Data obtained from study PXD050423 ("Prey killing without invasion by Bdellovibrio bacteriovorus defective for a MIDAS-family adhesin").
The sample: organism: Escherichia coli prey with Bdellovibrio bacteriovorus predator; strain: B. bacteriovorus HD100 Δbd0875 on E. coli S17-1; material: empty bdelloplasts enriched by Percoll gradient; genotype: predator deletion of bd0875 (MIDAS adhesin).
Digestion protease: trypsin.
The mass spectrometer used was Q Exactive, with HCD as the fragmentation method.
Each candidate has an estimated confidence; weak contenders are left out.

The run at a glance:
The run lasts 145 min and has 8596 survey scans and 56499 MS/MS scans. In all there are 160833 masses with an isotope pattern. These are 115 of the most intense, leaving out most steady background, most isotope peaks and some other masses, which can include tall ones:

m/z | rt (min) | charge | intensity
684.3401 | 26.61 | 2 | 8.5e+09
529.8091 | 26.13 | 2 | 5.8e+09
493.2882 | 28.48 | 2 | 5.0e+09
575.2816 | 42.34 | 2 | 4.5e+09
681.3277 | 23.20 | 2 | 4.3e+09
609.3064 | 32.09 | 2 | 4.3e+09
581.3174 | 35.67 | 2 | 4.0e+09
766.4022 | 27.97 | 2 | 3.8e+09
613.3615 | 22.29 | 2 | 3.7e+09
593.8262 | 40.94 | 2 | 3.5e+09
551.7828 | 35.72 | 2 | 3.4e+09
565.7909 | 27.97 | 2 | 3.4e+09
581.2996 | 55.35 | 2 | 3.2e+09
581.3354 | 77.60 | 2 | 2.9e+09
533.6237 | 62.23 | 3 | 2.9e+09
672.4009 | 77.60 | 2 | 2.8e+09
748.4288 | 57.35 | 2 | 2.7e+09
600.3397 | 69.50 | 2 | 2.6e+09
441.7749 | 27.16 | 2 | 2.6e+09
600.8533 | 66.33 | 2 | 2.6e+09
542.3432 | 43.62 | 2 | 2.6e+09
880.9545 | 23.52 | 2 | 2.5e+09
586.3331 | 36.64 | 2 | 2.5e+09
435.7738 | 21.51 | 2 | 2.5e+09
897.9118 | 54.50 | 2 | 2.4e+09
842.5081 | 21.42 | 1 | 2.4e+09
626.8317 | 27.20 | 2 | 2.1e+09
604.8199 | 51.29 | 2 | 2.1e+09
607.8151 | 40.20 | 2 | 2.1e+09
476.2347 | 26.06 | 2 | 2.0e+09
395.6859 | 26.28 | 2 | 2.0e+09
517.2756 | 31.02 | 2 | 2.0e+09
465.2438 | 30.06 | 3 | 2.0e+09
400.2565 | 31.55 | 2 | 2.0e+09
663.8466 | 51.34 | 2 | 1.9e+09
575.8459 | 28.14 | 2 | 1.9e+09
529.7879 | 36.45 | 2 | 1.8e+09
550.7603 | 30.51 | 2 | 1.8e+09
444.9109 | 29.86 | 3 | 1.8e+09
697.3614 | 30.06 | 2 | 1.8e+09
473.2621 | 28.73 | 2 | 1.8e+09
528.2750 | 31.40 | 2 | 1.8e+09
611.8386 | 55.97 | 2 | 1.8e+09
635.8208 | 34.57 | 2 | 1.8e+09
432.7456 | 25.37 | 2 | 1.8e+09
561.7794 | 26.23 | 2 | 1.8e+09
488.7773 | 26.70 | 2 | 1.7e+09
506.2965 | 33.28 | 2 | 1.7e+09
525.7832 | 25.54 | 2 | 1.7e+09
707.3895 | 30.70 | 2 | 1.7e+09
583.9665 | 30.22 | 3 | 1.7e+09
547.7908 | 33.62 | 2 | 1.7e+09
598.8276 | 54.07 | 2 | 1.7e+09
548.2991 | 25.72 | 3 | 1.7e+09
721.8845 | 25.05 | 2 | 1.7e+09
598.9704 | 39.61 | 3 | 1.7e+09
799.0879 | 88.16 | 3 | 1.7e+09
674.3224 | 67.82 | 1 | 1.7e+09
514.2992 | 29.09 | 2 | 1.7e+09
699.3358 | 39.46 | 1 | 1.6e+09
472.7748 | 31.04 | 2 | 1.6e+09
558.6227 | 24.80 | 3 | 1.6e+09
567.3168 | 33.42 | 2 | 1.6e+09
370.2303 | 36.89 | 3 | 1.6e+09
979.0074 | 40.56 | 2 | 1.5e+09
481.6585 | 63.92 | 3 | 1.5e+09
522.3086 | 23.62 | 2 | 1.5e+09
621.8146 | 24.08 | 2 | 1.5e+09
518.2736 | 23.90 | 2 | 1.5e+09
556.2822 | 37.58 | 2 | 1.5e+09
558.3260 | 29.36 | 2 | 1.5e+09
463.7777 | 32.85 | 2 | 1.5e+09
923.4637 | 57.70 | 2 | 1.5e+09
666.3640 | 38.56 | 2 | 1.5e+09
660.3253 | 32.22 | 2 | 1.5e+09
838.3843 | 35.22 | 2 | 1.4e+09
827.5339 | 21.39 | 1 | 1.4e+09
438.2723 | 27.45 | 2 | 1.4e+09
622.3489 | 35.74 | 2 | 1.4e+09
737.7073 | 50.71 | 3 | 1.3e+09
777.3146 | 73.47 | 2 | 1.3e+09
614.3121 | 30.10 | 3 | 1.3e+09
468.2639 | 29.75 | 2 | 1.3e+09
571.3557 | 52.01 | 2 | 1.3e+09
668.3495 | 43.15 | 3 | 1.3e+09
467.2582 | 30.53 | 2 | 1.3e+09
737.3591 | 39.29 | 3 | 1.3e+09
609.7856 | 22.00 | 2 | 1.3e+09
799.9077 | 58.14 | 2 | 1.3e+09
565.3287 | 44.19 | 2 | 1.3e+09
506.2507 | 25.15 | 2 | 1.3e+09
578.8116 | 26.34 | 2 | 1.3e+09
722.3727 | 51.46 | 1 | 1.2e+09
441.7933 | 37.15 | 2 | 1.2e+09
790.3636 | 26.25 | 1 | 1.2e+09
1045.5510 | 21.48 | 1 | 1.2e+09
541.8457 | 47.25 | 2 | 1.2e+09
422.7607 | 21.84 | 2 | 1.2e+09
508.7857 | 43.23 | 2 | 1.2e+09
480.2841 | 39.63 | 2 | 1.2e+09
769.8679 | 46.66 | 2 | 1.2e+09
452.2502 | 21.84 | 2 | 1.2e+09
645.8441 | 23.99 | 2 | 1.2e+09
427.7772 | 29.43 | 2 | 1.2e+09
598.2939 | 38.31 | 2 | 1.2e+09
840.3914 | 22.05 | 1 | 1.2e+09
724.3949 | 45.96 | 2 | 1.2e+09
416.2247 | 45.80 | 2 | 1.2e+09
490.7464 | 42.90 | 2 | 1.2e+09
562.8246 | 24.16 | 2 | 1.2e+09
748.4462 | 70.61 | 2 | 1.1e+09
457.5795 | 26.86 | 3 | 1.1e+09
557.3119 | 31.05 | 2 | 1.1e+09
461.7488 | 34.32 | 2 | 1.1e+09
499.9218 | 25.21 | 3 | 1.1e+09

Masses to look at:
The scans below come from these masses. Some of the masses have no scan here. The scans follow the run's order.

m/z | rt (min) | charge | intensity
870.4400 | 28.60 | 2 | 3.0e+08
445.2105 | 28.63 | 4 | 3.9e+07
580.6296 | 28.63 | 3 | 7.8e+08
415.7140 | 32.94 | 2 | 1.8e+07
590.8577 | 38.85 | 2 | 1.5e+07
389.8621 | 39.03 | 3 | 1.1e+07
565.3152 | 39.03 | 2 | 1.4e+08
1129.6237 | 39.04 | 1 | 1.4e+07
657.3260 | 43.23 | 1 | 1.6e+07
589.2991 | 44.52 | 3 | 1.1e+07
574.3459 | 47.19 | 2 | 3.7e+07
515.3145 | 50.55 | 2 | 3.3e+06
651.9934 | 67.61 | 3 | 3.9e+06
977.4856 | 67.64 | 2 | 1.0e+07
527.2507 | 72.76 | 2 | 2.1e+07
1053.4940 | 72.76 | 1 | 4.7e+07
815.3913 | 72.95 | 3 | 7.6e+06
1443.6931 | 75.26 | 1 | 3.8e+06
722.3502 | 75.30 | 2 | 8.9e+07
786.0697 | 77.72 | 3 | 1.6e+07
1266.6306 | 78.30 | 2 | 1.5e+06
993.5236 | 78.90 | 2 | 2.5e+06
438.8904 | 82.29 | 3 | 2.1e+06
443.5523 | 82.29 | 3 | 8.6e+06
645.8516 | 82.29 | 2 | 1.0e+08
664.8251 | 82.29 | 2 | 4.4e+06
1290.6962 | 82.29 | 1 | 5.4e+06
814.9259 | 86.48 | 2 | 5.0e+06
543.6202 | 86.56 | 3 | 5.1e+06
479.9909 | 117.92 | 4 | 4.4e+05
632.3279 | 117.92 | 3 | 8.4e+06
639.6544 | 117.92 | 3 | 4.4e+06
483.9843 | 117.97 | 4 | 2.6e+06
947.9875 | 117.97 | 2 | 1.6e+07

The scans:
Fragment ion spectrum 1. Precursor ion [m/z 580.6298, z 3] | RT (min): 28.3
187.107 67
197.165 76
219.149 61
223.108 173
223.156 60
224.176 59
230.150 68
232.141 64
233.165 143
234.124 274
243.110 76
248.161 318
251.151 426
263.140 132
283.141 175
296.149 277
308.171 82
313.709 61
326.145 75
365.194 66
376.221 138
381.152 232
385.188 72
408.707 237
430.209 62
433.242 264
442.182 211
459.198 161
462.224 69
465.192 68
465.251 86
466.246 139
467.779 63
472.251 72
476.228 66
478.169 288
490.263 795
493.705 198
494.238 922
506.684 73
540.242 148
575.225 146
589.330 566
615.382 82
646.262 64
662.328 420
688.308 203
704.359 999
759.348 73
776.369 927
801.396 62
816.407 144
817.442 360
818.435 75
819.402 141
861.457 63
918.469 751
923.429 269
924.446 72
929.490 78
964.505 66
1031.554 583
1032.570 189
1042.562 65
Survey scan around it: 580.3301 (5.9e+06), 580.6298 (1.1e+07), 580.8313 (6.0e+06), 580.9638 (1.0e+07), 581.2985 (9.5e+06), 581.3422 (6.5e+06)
Peak labels:
m/z 248.16: y2
m/z 376.22: y4
m/z 433.24: y5
m/z 490.26: y6
m/z 589.33: y7
m/z 704.36: y8
m/z 817.44: y9
m/z 964.51: y10
m/z 251.15: b2
m/z 308.17: b3
m/z 365.19: b4
m/z 494.24: b5
m/z 296.15: b6++
m/z 662.33: b7
m/z 776.37: b8
m/z 923.43: b9
m/z 462.22: b9++
m/z 230.15: y2-H2O
m/z 472.25: y6-H2O
m/z 476.23: b5-H2O
m/z 759.35: b8-NH3
m/z 223.16: a2
m/z 243.11: GGGA internal
m/z 283.14: PAN internal
m/z 381.15: HGGE internal
m/z 430.21: PANF internal
Interpretation: LHGGEPANFLDVGGGATK (prob. 99%)

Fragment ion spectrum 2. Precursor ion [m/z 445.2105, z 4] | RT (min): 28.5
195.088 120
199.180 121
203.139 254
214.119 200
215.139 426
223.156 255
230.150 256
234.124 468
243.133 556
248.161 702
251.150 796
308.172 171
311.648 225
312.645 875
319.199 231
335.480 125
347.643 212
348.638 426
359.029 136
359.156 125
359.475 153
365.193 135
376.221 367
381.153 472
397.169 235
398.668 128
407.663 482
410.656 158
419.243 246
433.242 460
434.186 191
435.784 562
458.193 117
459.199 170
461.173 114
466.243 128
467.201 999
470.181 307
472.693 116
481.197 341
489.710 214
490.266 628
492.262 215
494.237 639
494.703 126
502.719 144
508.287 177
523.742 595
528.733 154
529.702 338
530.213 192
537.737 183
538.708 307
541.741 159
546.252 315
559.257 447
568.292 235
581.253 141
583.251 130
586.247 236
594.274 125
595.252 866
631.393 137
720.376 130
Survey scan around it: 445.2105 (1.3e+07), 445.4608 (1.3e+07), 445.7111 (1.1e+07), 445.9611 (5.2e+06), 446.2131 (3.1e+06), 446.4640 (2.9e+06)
Peak labels: none made
Interpretation: not identified

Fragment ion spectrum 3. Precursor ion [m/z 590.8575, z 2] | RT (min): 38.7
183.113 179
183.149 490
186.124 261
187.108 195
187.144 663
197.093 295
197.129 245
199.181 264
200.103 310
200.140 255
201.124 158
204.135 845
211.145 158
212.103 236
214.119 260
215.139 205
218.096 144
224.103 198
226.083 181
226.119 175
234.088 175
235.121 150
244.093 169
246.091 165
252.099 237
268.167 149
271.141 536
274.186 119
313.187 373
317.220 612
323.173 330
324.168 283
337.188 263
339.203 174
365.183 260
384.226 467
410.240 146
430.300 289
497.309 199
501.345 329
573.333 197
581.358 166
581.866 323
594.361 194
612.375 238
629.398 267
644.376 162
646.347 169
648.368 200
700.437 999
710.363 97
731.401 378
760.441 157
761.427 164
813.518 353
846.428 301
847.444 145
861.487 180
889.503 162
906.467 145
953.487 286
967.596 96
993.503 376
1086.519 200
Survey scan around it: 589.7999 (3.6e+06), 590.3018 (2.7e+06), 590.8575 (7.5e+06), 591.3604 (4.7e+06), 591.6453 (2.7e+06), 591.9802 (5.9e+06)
Peak labels:
m/z 204.14: y2
m/z 317.22: y3
m/z 430.30: y4
m/z 501.35: y5
m/z 629.40: y6
m/z 700.44: y7
m/z 813.52: y8
m/z 967.60: y10
m/z 214.12: b2
m/z 271.14: b3
m/z 187.11: y2-NH3
m/z 612.38: y6-NH3
m/z 197.09: b2-NH3
m/z 186.12: a2
m/z 268.17: GPI internal
m/z 313.19: IAQ internal
m/z 339.20: GPIA internal
m/z 384.23: IAQA internal
m/z 410.24: PIAQ internal
m/z 594.36: PIAQAL internal
Interpretation: VNGPIAQALIGK (prob. 99%)

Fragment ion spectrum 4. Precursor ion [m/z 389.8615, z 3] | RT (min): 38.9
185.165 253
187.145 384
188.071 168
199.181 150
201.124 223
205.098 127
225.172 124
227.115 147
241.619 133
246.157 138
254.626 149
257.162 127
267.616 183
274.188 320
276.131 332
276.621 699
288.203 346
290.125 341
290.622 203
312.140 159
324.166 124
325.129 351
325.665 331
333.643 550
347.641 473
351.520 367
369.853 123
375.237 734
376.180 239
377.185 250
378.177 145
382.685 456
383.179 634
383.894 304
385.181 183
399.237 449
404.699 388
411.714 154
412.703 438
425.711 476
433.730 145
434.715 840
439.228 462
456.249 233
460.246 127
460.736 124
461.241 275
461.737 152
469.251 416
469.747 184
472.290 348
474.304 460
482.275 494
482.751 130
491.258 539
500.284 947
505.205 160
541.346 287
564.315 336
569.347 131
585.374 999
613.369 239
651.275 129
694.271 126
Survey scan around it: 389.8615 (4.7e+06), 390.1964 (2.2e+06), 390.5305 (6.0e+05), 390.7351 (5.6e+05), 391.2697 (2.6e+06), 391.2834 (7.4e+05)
Peak labels:
m/z 274.19: y2
m/z 375.24: y3
m/z 474.30: y4
m/z 378.18: y6++
m/z 434.72: y7++
m/z 491.26: y8++
m/z 351.52: y9+++
m/z 694.27: b6
m/z 257.16: y2-NH3
m/z 425.71: y7-H2O++
m/z 482.75: y8-NH3++
Interpretation: DALLENVTVR + a calcium ion in place of two protons (+37.947 Da) (site open) (prob. 90%)

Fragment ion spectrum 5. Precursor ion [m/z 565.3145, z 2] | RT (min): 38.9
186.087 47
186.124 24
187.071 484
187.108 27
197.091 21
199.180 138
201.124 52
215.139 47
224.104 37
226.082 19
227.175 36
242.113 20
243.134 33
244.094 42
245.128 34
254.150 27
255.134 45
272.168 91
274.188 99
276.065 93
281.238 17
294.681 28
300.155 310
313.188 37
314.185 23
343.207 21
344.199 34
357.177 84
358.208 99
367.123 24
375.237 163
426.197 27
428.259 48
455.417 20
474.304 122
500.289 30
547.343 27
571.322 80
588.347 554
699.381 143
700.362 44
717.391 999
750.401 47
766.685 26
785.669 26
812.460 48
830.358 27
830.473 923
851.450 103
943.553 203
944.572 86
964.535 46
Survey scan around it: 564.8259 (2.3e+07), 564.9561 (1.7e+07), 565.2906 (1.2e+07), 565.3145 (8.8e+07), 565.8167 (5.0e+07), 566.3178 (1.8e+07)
Compared with scan 4, this peptide measures about 37.95 Da lighter. Shared peaks include that scan's y2, y3 and y4.
Peak labels:
m/z 274.19: y2
m/z 375.24: y3
m/z 474.30: y4
m/z 588.35: y5
m/z 717.39: y6
m/z 830.47: y7
m/z 943.55: y8
m/z 187.07: b2
m/z 300.16: b3
m/z 358.21: y3-NH3
m/z 571.32: y5-NH3
m/z 699.38: y6-H2O
m/z 700.36: y6-NH3
m/z 812.46: y7-H2O
m/z 199.18: LL-CO internal
m/z 201.12: VT internal
m/z 215.14: LE-CO internal
m/z 226.08: EN-H2O internal
m/z 227.18: LL internal
m/z 243.13: LE internal
m/z 244.09: EN internal
m/z 357.18: LEN internal
Interpretation: DALLENVTVR (prob. 99%)
Probable second peptide in the scan: GPSIC[Carbamidomethyl]DVLTGGAHGVPR [z=3] - b3 242.11, y4 428.26, y8 750.40, y9 851.45, y10 964.54

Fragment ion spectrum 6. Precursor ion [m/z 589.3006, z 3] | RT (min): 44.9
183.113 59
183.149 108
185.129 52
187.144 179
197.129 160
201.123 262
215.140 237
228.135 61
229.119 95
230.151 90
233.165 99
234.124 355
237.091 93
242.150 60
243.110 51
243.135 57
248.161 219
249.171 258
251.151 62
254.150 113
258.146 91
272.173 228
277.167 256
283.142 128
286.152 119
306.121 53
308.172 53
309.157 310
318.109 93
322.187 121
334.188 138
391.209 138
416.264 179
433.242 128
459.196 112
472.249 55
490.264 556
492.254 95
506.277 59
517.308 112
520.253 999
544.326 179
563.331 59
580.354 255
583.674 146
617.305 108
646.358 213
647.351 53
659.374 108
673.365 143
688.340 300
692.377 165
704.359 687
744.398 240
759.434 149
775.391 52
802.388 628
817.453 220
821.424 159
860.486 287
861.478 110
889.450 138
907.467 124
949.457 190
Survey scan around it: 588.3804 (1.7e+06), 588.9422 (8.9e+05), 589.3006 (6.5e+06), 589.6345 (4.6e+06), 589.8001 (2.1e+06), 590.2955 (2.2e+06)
Compared with scan 1, the neutral mass is about 26.01 Da heavier. Shared peaks include that scan's y2, y5, y6 and y8. Shifted by that mass, divided by the ion's charge: scan 1's b2 to 277.17, b3 to 334.19, b4 to 391.21, b5 to 520.25, b6++ to 309.16.
Peak labels:
m/z 248.16: y2
m/z 433.24: y5
m/z 490.26: y6
m/z 704.36: y8
m/z 277.17: b2
m/z 334.19: b3
m/z 391.21: b4
m/z 520.25: b5
m/z 617.31: b6
m/z 309.16: b6++
m/z 688.34: b7
m/z 802.39: b8
m/z 949.46: b9
m/z 230.15: y2-H2O
m/z 472.25: y6-H2O
m/z 249.17: a2
m/z 201.12: LD-CO internal
m/z 229.12: LD internal
m/z 243.11: GGGA internal
m/z 283.14: PAN internal
Interpretation: [Delta:H(2)C(2)]-LHGGEPANFLDVGGGATK (prob. 85%)

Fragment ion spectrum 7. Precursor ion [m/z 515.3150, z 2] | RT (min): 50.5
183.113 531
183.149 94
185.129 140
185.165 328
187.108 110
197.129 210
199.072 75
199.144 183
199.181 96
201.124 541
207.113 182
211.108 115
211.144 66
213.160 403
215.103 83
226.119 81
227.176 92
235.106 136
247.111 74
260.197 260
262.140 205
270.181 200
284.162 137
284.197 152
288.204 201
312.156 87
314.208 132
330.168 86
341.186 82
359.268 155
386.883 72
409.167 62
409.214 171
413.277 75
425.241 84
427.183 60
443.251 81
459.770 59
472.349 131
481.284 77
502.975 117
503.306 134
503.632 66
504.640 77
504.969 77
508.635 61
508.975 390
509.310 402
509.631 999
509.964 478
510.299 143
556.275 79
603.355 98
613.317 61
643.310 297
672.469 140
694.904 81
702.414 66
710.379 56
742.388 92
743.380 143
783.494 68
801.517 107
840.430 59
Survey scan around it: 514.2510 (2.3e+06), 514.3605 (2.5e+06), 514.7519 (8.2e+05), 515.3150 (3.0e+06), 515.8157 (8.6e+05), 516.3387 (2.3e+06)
Peak labels:
m/z 260.20: y2
m/z 359.27: y3
m/z 472.35: y4
m/z 672.47: y6
m/z 801.52: y7
m/z 783.49: y7-H2O
m/z 211.11: b2-H2O
m/z 427.18: b4-H2O
m/z 201.12: a2
m/z 330.17: a3
Interpretation: EVESLLVLK (prob. 90%)

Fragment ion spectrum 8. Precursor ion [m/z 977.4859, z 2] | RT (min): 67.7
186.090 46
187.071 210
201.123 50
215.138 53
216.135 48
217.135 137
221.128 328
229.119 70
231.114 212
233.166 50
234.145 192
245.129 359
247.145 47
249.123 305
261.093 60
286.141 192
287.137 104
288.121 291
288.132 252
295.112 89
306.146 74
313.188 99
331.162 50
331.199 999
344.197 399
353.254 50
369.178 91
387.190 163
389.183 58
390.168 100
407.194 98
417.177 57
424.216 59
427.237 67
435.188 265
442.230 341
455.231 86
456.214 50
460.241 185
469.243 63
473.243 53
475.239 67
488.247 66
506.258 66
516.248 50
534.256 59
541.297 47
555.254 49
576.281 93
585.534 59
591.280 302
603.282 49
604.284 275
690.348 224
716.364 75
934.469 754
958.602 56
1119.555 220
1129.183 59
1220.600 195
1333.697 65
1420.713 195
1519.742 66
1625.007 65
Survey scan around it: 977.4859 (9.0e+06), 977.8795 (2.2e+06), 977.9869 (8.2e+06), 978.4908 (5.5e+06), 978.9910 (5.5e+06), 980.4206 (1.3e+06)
Peak labels:
m/z 234.15: y2
m/z 331.20: y3
m/z 460.24: y4
m/z 591.28: y5
m/z 690.35: y6
m/z 934.47: y8
m/z 1119.56: y10
m/z 1220.60: y11
m/z 1333.70: y12
m/z 1420.71: y13
m/z 249.12: b2
m/z 306.15: b3
m/z 435.19: b4
m/z 534.26: b5
m/z 216.14: y2-H2O
m/z 313.19: y3-H2O
m/z 442.23: y4-H2O
m/z 231.11: b2-H2O
m/z 288.13: b3-H2O
m/z 417.18: b4-H2O
m/z 516.25: b5-H2O
m/z 603.28: b6-H2O
m/z 716.36: b7-H2O
m/z 221.13: a2
m/z 407.19: a4
m/z 506.26: a5
m/z 187.07: GE internal
m/z 201.12: SL internal
m/z 215.14: LT internal
m/z 217.14: PF-CO internal
m/z 229.12: EV internal
m/z 245.13: PF internal
m/z 247.15: FV internal
m/z 261.09: ME internal
m/z 286.14: GEV internal
m/z 287.14: TGQ internal
m/z 288.12: TGE internal
m/z 344.20: PFV internal
m/z 387.19: TGEV internal
m/z 475.24: PFVM internal
m/z 604.28: PFVME internal
Interpretation: FTGEVSLTGQPFVMEPSK (prob. 99%)

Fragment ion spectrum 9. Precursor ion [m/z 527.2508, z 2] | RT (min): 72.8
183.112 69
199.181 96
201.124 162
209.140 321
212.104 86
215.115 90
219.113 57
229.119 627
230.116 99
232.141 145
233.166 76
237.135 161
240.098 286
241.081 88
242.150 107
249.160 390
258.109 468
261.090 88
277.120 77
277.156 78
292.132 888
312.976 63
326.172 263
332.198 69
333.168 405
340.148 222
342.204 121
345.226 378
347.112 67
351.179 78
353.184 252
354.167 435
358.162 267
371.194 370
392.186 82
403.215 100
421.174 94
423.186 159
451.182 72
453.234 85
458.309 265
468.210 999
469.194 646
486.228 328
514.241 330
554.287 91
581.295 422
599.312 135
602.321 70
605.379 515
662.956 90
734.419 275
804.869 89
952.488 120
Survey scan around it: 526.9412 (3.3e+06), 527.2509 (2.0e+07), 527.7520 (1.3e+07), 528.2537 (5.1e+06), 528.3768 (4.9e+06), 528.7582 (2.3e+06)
Peak labels:
m/z 292.13: y2
m/z 258.11: b2
m/z 371.19: b3
m/z 486.23: b4
m/z 599.31: b5
m/z 240.10: b2-H2O
m/z 241.08: b2-NH3
m/z 353.18: b3-H2O
m/z 354.17: b3-NH3
m/z 468.21: b4-H2O
m/z 469.19: b4-NH3
m/z 581.30: b5-H2O
m/z 230.12: a2
m/z 201.12: LD-CO internal
m/z 229.12: LD internal
m/z 249.16: LY-CO internal
m/z 277.16: LY internal
m/z 342.20: LDL internal
m/z 358.16: ELD internal
m/z 392.19: DLY internal
Interpretation: QELDLYIC[Carbamidomethyl] (prob. 98%)

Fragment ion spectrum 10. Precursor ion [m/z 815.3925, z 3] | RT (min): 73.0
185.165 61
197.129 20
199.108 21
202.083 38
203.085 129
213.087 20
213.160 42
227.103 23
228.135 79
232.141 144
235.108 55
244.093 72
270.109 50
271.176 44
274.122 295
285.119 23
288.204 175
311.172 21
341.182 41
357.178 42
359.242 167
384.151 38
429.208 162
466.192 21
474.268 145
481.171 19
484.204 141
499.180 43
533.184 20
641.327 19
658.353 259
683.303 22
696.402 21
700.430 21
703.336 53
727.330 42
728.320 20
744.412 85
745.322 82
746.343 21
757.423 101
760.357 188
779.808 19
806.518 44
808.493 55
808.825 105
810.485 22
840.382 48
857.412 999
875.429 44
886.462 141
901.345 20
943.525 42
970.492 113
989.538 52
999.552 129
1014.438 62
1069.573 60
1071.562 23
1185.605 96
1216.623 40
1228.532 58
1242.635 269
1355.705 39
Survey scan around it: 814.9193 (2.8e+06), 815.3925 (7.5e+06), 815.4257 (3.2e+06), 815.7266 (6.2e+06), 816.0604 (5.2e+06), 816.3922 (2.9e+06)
Peak labels:
m/z 288.20: y2
m/z 359.24: y3
m/z 474.27: y4
m/z 703.34: y6
m/z 760.36: y7
m/z 857.41: y8
m/z 429.21: y8++
m/z 970.49: y9
m/z 1069.57: y10
m/z 1216.62: y11
m/z 213.16: b2
m/z 1014.44: b10
m/z 1228.53: b12
m/z 271.18: y2-NH3
m/z 840.38: y8-NH3
m/z 727.33: b7-H2O
m/z 185.17: a2
m/z 202.08: NS internal
m/z 213.09: DP internal
m/z 270.11: PDG internal
m/z 384.15: PGND internal
m/z 484.20: PDGVD internal
m/z 499.18: PGNDD internal
Interpretation: IVDTNSDPDGVDFVIPGNDDAIR (prob. 99%)

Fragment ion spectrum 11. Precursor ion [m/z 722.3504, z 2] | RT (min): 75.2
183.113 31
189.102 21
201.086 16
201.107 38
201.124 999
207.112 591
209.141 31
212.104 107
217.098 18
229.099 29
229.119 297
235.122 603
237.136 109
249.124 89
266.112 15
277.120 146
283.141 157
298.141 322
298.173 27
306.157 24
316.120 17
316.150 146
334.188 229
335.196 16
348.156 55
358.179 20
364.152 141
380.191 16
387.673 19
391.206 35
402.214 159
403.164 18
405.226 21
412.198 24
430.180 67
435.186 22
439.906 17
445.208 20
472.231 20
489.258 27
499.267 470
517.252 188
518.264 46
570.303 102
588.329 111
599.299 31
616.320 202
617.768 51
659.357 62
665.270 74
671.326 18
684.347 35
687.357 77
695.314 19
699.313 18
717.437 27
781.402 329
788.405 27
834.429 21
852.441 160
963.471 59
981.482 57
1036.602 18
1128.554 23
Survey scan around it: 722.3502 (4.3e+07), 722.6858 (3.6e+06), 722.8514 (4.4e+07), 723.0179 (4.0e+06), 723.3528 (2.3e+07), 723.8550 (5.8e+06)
Peak labels:
m/z 402.21: y3
m/z 499.27: y4
m/z 570.30: y5
m/z 684.35: y6
m/z 781.40: y7
m/z 391.21: y7++
m/z 852.44: y8
m/z 981.48: y9
m/z 1128.55: y10
m/z 229.12: b2
m/z 316.15: b3
m/z 963.47: y9-H2O
m/z 298.14: b3-H2O
m/z 445.21: b4-H2O
m/z 201.12: a2
m/z 201.09: EA internal
m/z 209.14: HV-CO internal
m/z 212.10: PN internal
m/z 237.14: HV internal
m/z 249.12: FE-CO internal
m/z 277.12: FE internal
m/z 283.14: APN internal
m/z 306.16: APH internal
m/z 334.19: PHV internal
m/z 348.16: FEA internal
m/z 364.15: SFE internal
m/z 380.19: PNAP internal
m/z 405.23: APHV internal
m/z 435.19: SFEA internal
m/z 517.25: PNAPH internal
m/z 616.32: PNAPHV internal
Interpretation: DISFEAPNAPHVF (prob. 99%)

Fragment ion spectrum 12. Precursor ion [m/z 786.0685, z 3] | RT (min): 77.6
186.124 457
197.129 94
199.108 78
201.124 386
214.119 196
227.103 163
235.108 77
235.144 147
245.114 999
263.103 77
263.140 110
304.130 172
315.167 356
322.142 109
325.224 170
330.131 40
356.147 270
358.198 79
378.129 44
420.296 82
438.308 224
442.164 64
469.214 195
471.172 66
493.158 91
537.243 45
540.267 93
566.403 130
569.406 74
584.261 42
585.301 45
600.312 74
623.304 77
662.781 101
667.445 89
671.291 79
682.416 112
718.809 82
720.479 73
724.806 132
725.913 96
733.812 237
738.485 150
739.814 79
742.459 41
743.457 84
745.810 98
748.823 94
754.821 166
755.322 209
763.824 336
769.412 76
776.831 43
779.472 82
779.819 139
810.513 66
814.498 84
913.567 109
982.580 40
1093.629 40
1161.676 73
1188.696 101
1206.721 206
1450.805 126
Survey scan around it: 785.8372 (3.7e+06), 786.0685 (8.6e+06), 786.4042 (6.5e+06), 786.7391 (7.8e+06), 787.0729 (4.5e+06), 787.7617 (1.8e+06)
Peak labels:
m/z 245.11: y2
m/z 358.20: y3
m/z 682.42: y6
m/z 810.51: y7
m/z 1450.81: y13
m/z 725.91: y13++
m/z 201.12: b2
m/z 315.17: b3
m/z 227.10: y2-H2O
m/z 1206.72: y11-H2O
m/z 325.22: KPV internal
m/z 330.13: VDD internal
m/z 356.15: PEE internal
m/z 378.13: DDF internal
m/z 438.31: PVKL internal
m/z 471.17: DPEE internal
m/z 493.16: DDFD internal
m/z 540.27: PEELA internal
Interpretation: SINVDDFDPEELATKPVKLPE (prob. 90%)

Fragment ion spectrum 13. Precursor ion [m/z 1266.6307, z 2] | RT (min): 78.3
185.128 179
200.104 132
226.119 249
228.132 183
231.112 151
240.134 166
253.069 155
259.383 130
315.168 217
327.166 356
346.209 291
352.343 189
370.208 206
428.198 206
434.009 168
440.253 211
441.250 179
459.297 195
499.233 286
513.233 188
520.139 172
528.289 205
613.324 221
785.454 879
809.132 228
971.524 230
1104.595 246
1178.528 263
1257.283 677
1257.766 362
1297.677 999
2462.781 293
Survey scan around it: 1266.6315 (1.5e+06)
Peak labels:
m/z 346.21: y3
m/z 459.30: y4
m/z 785.45: y8
m/z 971.52: y10
m/z 1297.68: y13
m/z 228.13: b3
m/z 315.17: b4
m/z 428.20: b5-H2O
m/z 327.17: PQT internal
m/z 440.25: PSAAI internal
m/z 513.23: PQTGE internal
Interpretation: GLGSMIAVEFNDPQTGEPSAAIAQK with an M+1 precursor (prob. 90%)

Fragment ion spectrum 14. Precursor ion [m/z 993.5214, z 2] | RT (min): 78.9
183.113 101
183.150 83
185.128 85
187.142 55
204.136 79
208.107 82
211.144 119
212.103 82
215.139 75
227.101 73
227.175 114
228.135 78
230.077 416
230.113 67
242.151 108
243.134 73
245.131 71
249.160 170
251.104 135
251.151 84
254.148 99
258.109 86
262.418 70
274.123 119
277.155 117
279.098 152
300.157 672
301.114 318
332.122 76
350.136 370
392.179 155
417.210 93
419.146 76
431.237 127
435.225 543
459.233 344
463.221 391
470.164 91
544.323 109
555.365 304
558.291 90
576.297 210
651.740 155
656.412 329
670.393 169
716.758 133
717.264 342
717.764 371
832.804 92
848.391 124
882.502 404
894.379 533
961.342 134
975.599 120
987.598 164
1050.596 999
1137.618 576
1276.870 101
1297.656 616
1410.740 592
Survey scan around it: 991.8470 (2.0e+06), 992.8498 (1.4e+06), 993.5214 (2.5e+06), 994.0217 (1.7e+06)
Peak labels:
m/z 555.37: y5
m/z 656.41: y6
m/z 882.50: y8
m/z 1050.60: y10
m/z 1137.62: y11
m/z 1297.66: y12
m/z 1410.74: y13
m/z 185.13: b2
m/z 300.16: b3
m/z 463.22: b4
m/z 576.30: b5
m/z 558.29: b5-H2O
m/z 435.23: a4
m/z 183.15: PL-CO internal
m/z 211.14: PL internal
m/z 227.10: PE internal
m/z 227.18: II internal
m/z 249.16: YI-CO internal
m/z 251.10: DY-CO internal
m/z 274.12: IC[Carbamidomethyl] internal
m/z 277.16: YI internal
m/z 279.10: DY internal
m/z 350.14: ADY internal
m/z 392.18: DYI internal
Interpretation: LADYIIC[Carbamidomethyl]SPAPETPLLGR (prob. 99%)

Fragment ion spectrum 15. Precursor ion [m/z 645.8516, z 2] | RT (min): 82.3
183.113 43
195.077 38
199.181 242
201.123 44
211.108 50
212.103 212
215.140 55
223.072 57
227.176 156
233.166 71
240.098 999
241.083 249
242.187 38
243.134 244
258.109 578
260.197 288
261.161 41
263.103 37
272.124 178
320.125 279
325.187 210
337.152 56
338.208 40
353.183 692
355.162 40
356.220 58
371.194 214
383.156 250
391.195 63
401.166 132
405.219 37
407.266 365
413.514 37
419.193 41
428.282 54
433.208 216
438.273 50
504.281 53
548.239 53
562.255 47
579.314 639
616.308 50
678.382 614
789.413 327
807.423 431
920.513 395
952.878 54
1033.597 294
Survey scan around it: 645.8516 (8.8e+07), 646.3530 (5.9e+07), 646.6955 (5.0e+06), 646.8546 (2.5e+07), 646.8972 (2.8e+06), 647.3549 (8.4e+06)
Peak labels:
m/z 260.20: y2
m/z 407.27: y3
m/z 579.31: y5
m/z 678.38: y6
m/z 807.42: y7
m/z 920.51: y8
m/z 1033.60: y9
m/z 258.11: b2
m/z 371.19: b3
m/z 242.19: y2-H2O
m/z 504.28: y4-H2O
m/z 789.41: y7-H2O
m/z 240.10: b2-H2O
m/z 241.08: b2-NH3
m/z 353.18: b3-H2O
m/z 199.18: LL-CO internal
m/z 215.14: LE-CO internal
m/z 227.18: LL internal
m/z 233.17: FL-CO internal
m/z 243.13: LE internal
m/z 261.16: FL internal
m/z 263.10: DF internal
m/z 272.12: VGD internal
m/z 320.13: GDF internal
m/z 338.21: LLE-H2O internal
m/z 356.22: LLE internal
m/z 401.17: EVGD internal
m/z 419.19: VGDF internal
m/z 433.21: GDFL internal
Interpretation: EQLLEVGDFLK (prob. 99%)

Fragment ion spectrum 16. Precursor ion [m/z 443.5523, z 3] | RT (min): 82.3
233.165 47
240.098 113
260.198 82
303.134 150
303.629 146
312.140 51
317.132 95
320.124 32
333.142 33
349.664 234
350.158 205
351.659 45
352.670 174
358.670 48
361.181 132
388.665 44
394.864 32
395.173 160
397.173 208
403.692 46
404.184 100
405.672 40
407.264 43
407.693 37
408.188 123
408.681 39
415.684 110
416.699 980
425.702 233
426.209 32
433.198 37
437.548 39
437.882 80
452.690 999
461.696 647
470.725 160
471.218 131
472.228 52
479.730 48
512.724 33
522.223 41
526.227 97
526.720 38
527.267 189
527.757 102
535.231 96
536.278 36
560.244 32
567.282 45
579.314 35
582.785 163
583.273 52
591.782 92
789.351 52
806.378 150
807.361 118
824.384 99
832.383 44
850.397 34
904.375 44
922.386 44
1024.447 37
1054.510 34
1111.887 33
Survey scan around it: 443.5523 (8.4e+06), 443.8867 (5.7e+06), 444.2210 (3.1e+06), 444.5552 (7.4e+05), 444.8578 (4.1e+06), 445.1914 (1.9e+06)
Compared with scan 15, this peptide measures about 37.95 Da heavier. Shared peaks include that scan's y2, y3 and y5.
Peak labels:
m/z 260.20: y2
m/z 407.26: y3
m/z 579.31: y5
m/z 479.73: y8++
m/z 536.28: y9++
m/z 807.36: b7
m/z 922.39: b8
m/z 470.73: y8-H2O++
m/z 471.22: y8-NH3++
m/z 1054.51: y9-NH3
m/z 527.27: y9-H2O++
m/z 527.76: y9-NH3++
m/z 591.78: y10-NH3++
m/z 240.10: b2-H2O
m/z 789.35: b7-H2O
m/z 904.38: b8-H2O
m/z 437.55: parent-H2O+++
m/z 437.88: parent-NH3+++
Interpretation: EQLLEVGDFLK + a calcium ion in place of two protons (+37.947 Da) (site open) (prob. 90%)

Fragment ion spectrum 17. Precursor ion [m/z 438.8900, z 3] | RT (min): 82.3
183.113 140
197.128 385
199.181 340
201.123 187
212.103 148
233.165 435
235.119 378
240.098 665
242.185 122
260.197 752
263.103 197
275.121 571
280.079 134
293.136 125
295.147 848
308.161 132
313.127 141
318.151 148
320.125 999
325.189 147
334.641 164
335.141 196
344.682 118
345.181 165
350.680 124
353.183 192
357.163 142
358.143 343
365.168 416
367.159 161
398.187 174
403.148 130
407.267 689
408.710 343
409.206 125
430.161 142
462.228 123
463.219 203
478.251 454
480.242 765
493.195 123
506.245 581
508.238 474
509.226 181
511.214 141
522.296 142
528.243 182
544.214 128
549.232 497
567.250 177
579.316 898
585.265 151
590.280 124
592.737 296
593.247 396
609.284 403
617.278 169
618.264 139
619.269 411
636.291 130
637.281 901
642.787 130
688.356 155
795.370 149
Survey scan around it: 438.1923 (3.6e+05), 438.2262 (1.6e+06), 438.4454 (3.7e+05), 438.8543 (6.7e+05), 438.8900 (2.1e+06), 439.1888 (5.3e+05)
Compared with scan 15, this peptide measures about 23.96 Da heavier. Recurring here: scan 15's y2, y3 and y5.
Peak labels:
m/z 260.20: y2
m/z 407.27: y3
m/z 522.30: y4
m/z 579.32: y5
m/z 508.24: b4
m/z 637.28: b5
m/z 242.19: y2-H2O
m/z 619.27: b5-H2O
m/z 367.16: a3
m/z 480.24: a4
m/z 609.28: a5
m/z 320.13: GDF internal
Interpretation: EQLLEVGDFLK plus an aluminium ion in place of three protons (+23.958 Da), site not determined (prob. 90%)

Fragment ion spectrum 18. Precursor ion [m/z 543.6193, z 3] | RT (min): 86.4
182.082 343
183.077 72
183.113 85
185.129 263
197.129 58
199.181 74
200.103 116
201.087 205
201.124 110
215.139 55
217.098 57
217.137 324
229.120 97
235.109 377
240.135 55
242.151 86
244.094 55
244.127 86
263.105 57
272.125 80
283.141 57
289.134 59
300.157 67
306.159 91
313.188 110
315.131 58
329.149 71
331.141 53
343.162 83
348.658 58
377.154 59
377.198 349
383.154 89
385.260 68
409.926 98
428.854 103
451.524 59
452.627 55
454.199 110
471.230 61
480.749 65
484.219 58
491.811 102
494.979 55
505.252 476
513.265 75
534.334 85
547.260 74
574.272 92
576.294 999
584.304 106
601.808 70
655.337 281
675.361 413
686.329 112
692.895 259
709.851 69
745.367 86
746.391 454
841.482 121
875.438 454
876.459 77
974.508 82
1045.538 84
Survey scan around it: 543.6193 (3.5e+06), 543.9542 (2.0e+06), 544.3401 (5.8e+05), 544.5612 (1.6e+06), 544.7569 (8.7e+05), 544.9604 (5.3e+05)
Peak labels:
m/z 306.16: y2
m/z 377.20: y3
m/z 505.25: y4
m/z 576.29: y5
m/z 675.36: y6
m/z 746.39: y7
m/z 875.44: y8
m/z 974.51: y9
m/z 1045.54: y10
m/z 185.13: b2
m/z 313.19: b3
m/z 513.27: b5
m/z 584.30: b6
m/z 655.34: b7
m/z 289.13: y2-NH3
m/z 183.08: AE-H2O internal
m/z 200.10: QA internal
m/z 201.09: AE internal
m/z 201.12: VE-CO internal
m/z 229.12: VE internal
m/z 242.15: LQ internal
m/z 272.13: AEA internal
m/z 300.16: AVE internal
m/z 331.14: QAM internal
m/z 343.16: AEAA internal
Interpretation: ALQAEAAVEAVAQAMR (prob. 99%)

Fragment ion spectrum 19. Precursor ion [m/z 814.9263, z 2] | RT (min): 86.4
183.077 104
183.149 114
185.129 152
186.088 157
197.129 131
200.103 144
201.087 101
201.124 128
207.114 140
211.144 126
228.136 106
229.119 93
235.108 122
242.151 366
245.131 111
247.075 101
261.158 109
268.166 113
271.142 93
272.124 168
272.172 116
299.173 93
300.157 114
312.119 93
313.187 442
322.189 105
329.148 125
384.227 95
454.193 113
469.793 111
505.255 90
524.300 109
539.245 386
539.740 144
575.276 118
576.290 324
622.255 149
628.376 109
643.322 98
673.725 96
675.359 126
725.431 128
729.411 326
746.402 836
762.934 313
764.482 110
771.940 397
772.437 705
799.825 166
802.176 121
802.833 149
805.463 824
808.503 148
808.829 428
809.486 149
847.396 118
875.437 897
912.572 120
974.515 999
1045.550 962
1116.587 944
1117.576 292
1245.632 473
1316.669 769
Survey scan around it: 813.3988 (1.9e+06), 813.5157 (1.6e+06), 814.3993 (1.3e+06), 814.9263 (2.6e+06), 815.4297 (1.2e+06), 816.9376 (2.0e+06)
Same neutral mass as scan 18, in a different charge state and at about the same time. Shared peaks include that scan's b3, y4, y5, y6, y7, y8, y9 and y10.
Peak labels:
m/z 505.26: y4
m/z 576.29: y5
m/z 675.36: y6
m/z 746.40: y7
m/z 875.44: y8
m/z 974.52: y9
m/z 1045.55: y10
m/z 1116.59: y11
m/z 1245.63: y12
m/z 1316.67: y13
m/z 185.13: b2
m/z 313.19: b3
m/z 384.23: b4
m/z 183.08: AE-H2O internal
m/z 200.10: QA internal
m/z 201.09: AE internal
m/z 201.12: VE-CO internal
m/z 229.12: VE internal
m/z 242.15: LQ internal
m/z 271.14: AQA internal
m/z 272.12: AEA internal
m/z 299.17: VAQ internal
m/z 300.16: AVE internal
m/z 329.15: QAE internal
Interpretation: ALQAEAAVEAVAQAMR (prob. 99%)

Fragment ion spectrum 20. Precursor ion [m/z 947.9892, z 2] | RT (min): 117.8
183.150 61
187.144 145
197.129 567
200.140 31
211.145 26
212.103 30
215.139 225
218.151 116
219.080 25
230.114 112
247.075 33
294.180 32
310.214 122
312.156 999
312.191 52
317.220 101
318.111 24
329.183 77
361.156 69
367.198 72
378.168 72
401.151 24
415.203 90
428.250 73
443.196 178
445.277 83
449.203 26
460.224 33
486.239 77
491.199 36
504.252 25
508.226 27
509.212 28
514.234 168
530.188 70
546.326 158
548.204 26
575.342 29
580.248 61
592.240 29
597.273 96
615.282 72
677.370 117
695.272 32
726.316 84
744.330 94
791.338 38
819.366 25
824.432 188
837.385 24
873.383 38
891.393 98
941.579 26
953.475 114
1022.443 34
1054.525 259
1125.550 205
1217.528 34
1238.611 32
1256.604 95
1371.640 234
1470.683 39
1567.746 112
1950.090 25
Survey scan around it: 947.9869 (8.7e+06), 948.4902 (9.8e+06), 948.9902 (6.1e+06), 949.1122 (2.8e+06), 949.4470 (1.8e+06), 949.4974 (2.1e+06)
Peak labels:
m/z 218.15: y2
m/z 317.22: y3
m/z 445.28: y4
m/z 546.33: y5
m/z 677.37: y6
m/z 824.43: y7
m/z 953.48: y8
m/z 1054.53: y9
m/z 1125.55: y10
m/z 1256.60: y11
m/z 1371.64: y12
m/z 1470.68: y13
m/z 1567.75: y14
m/z 215.14: b2
m/z 200.14: y2-H2O
m/z 428.25: y4-NH3
m/z 1238.61: y11-H2O
m/z 197.13: b2-H2O
m/z 310.21: b3-H2O
m/z 187.14: a2
m/z 183.15: IP-CO internal
m/z 211.15: IP internal
m/z 212.10: TQ-H2O internal
m/z 219.08: DM-CO internal
m/z 230.11: TQ internal
m/z 247.08: DM internal
m/z 294.18: TIP-H2O internal
m/z 312.16: PVD internal
m/z 312.19: TIP internal
m/z 318.11: DMA internal
m/z 329.18: TQV internal
m/z 361.16: MTQ internal
m/z 378.17: TEF internal
m/z 443.20: PVDM internal
m/z 449.20: ATEF internal
m/z 460.22: MTQV internal
m/z 508.23: FMTQ internal
m/z 514.23: PVDMA internal
m/z 615.28: PVDMAT internal
Interpretation: LTIPVDMATEFMTQVAK (prob. 99%)

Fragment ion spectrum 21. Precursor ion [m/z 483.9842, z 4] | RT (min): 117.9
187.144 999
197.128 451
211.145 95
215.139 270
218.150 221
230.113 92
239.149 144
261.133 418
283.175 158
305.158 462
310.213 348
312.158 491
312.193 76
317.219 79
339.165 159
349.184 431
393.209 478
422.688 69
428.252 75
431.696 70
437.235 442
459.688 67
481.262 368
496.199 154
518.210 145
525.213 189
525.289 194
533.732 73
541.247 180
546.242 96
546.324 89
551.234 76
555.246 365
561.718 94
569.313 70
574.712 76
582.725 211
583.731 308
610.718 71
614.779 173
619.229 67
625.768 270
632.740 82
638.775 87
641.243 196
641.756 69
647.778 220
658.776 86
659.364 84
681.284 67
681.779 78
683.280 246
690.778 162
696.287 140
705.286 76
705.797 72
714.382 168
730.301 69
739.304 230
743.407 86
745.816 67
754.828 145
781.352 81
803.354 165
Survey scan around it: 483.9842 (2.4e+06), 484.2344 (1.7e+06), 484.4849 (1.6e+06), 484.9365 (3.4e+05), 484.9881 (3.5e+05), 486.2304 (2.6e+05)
Compared with scan 20, the neutral mass is about 37.94 Da heavier. Recurring here: scan 20's b2, y2, y3 and y5.
Peak labels:
m/z 218.15: y2
m/z 317.22: y3
m/z 546.32: y5
m/z 647.78: y11++
m/z 705.29: y12++
m/z 754.83: y13++
m/z 803.35: y14++
m/z 215.14: b2
m/z 428.25: y4-NH3
m/z 638.78: y11-H2O++
m/z 696.29: y12-H2O++
m/z 745.82: y13-H2O++
m/z 197.13: b2-H2O
m/z 310.21: b3-H2O
m/z 187.14: a2
m/z 312.16: PVD internal
m/z 312.19: TIP internal
Interpretation: LTIPVDMATEFMTQVAK + a calcium ion in place of two protons (+37.947 Da) (site open) (prob. 90%)

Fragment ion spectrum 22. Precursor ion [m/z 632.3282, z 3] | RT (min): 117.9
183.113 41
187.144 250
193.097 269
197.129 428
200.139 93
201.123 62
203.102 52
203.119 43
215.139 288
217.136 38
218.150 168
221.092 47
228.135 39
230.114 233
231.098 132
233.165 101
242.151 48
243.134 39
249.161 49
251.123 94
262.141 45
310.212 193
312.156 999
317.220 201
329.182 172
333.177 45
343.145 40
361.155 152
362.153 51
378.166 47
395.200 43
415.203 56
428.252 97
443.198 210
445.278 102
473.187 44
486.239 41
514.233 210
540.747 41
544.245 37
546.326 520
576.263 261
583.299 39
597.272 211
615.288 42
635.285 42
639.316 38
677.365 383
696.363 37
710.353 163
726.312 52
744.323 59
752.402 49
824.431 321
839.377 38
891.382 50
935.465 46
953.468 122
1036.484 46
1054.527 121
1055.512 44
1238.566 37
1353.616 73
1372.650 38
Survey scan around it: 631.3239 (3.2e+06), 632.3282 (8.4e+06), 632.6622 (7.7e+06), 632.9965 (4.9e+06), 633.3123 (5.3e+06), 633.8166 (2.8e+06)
Same neutral mass as scan 20, at another charge and at about the same time. The peaks in common include scan 20's y2, y3, y4, y5, y6, y7, y8 and y9.
Peak labels:
m/z 218.15: y2
m/z 317.22: y3
m/z 445.28: y4
m/z 546.33: y5
m/z 677.37: y6
m/z 824.43: y7
m/z 953.47: y8
m/z 1054.53: y9
m/z 215.14: b2
m/z 200.14: y2-H2O
m/z 201.12: y2-NH3
m/z 428.25: y4-NH3
m/z 935.47: y8-H2O
m/z 1353.62: y12-H2O
m/z 197.13: b2-H2O
m/z 310.21: b3-H2O
m/z 752.40: b7-H2O
m/z 187.14: a2
m/z 203.10: TE-CO internal
m/z 228.14: QV internal
m/z 230.11: TQ internal
m/z 231.10: TE internal
m/z 312.16: PVD internal
m/z 329.18: TQV internal
m/z 343.15: MTQ-H2O internal
m/z 361.16: MTQ internal
m/z 378.17: TEF internal
m/z 443.20: PVDM internal
m/z 514.23: PVDMA internal
Interpretation: LTIPVDMATEFMTQVAK (prob. 99%)

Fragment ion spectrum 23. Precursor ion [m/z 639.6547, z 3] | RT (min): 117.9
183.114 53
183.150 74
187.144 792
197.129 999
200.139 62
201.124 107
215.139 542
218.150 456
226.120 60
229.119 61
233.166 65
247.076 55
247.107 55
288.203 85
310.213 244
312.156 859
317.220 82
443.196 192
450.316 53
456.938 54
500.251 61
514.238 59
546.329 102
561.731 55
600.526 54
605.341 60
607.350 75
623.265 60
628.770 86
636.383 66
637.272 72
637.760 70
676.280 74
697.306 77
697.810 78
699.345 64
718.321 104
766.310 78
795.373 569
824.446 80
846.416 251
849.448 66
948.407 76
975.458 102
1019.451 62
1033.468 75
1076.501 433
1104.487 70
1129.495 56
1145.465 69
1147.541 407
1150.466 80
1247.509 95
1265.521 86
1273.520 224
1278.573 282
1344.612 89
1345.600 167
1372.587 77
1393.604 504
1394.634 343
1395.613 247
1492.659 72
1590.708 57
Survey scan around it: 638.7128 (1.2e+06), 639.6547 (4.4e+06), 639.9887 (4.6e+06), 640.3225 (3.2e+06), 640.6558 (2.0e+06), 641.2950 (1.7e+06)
Compared with scan 20, the neutral mass is about 21.98 Da heavier. Shared peaks include that scan's b2, y2, y3, y5 and y7. Moved by the same mass: scan 20's y8 to 975.46, y9 to 1076.50, y10 to 1147.54, y11 to 1278.57, y12 to 1393.60.
Peak labels:
m/z 218.15: y2
m/z 317.22: y3
m/z 546.33: y5
m/z 824.45: y7
m/z 975.46: y8
m/z 1076.50: y9
m/z 1147.54: y10
m/z 1278.57: y11
m/z 1393.60: y12
m/z 697.31: y12++
m/z 1492.66: y13
m/z 795.37: y14++
m/z 215.14: b2
m/z 200.14: y2-H2O
m/z 201.12: y2-NH3
m/z 197.13: b2-H2O
m/z 310.21: b3-H2O
m/z 187.14: a2
m/z 247.08: DM internal
m/z 312.16: PVD internal
m/z 443.20: PVDM internal
m/z 697.81: y12++ isotope
Interpretation: LTIPVDMATEFMTQVAK and a sodium ion in place of a proton (+21.982 Da), position not fixed by the fragments (prob. 90%)

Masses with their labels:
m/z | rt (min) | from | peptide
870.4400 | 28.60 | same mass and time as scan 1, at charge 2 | LHGGEPANFLDVGGGATK
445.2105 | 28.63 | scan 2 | unknown
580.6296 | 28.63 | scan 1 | LHGGEPANFLDVGGGATK
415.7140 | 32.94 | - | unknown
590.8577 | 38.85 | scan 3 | VNGPIAQALIGK
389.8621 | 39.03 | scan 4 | DALLENVTVR with a calcium ion in place of two protons (+37.947 Da) (unlocalised)
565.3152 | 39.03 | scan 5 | DALLENVTVR
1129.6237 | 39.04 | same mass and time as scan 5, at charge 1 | DALLENVTVR
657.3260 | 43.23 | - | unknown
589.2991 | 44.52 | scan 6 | [Delta:H(2)C(2)]-LHGGEPANFLDVGGGATK
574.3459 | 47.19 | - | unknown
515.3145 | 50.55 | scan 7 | EVESLLVLK
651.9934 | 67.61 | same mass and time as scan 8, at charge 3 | FTGEVSLTGQPFVMEPSK
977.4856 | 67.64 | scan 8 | FTGEVSLTGQPFVMEPSK
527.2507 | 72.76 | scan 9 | QELDLYIC[Carbamidomethyl]
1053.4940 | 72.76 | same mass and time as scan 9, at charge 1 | QELDLYIC[Carbamidomethyl]
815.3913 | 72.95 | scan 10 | IVDTNSDPDGVDFVIPGNDDAIR
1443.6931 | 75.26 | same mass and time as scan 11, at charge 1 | DISFEAPNAPHVF
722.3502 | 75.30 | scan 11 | DISFEAPNAPHVF
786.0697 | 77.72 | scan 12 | SINVDDFDPEELATKPVKLPE
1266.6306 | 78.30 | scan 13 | GLGSMIAVEFNDPQTGEPSAAIAQK with an M+1 precursor
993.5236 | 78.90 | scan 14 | LADYIIC[Carbamidomethyl]SPAPETPLLGR
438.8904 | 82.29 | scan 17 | EQLLEVGDFLK with an aluminium ion in place of three protons (+23.958 Da); the site is not settled
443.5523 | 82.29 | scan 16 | EQLLEVGDFLK + a calcium ion in place of two protons (+37.947 Da) (site open)
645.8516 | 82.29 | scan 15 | EQLLEVGDFLK
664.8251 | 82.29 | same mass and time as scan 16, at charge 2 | EQLLEVGDFLK + a calcium ion in place of two protons (+37.947 Da) (site open)
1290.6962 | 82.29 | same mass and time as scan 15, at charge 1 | EQLLEVGDFLK
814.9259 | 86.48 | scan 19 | ALQAEAAVEAVAQAMR
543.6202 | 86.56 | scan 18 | ALQAEAAVEAVAQAMR
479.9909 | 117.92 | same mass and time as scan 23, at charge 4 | LTIPVDMATEFMTQVAK and a sodium ion in place of a proton (+21.982 Da), position not fixed by the fragments
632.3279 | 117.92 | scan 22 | LTIPVDMATEFMTQVAK
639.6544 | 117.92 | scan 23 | LTIPVDMATEFMTQVAK, carrying a sodium ion in place of a proton (+21.982 Da) at an undetermined site
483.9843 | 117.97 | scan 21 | LTIPVDMATEFMTQVAK + a calcium ion in place of two protons (+37.947 Da) (site open)
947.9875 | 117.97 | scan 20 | LTIPVDMATEFMTQVAK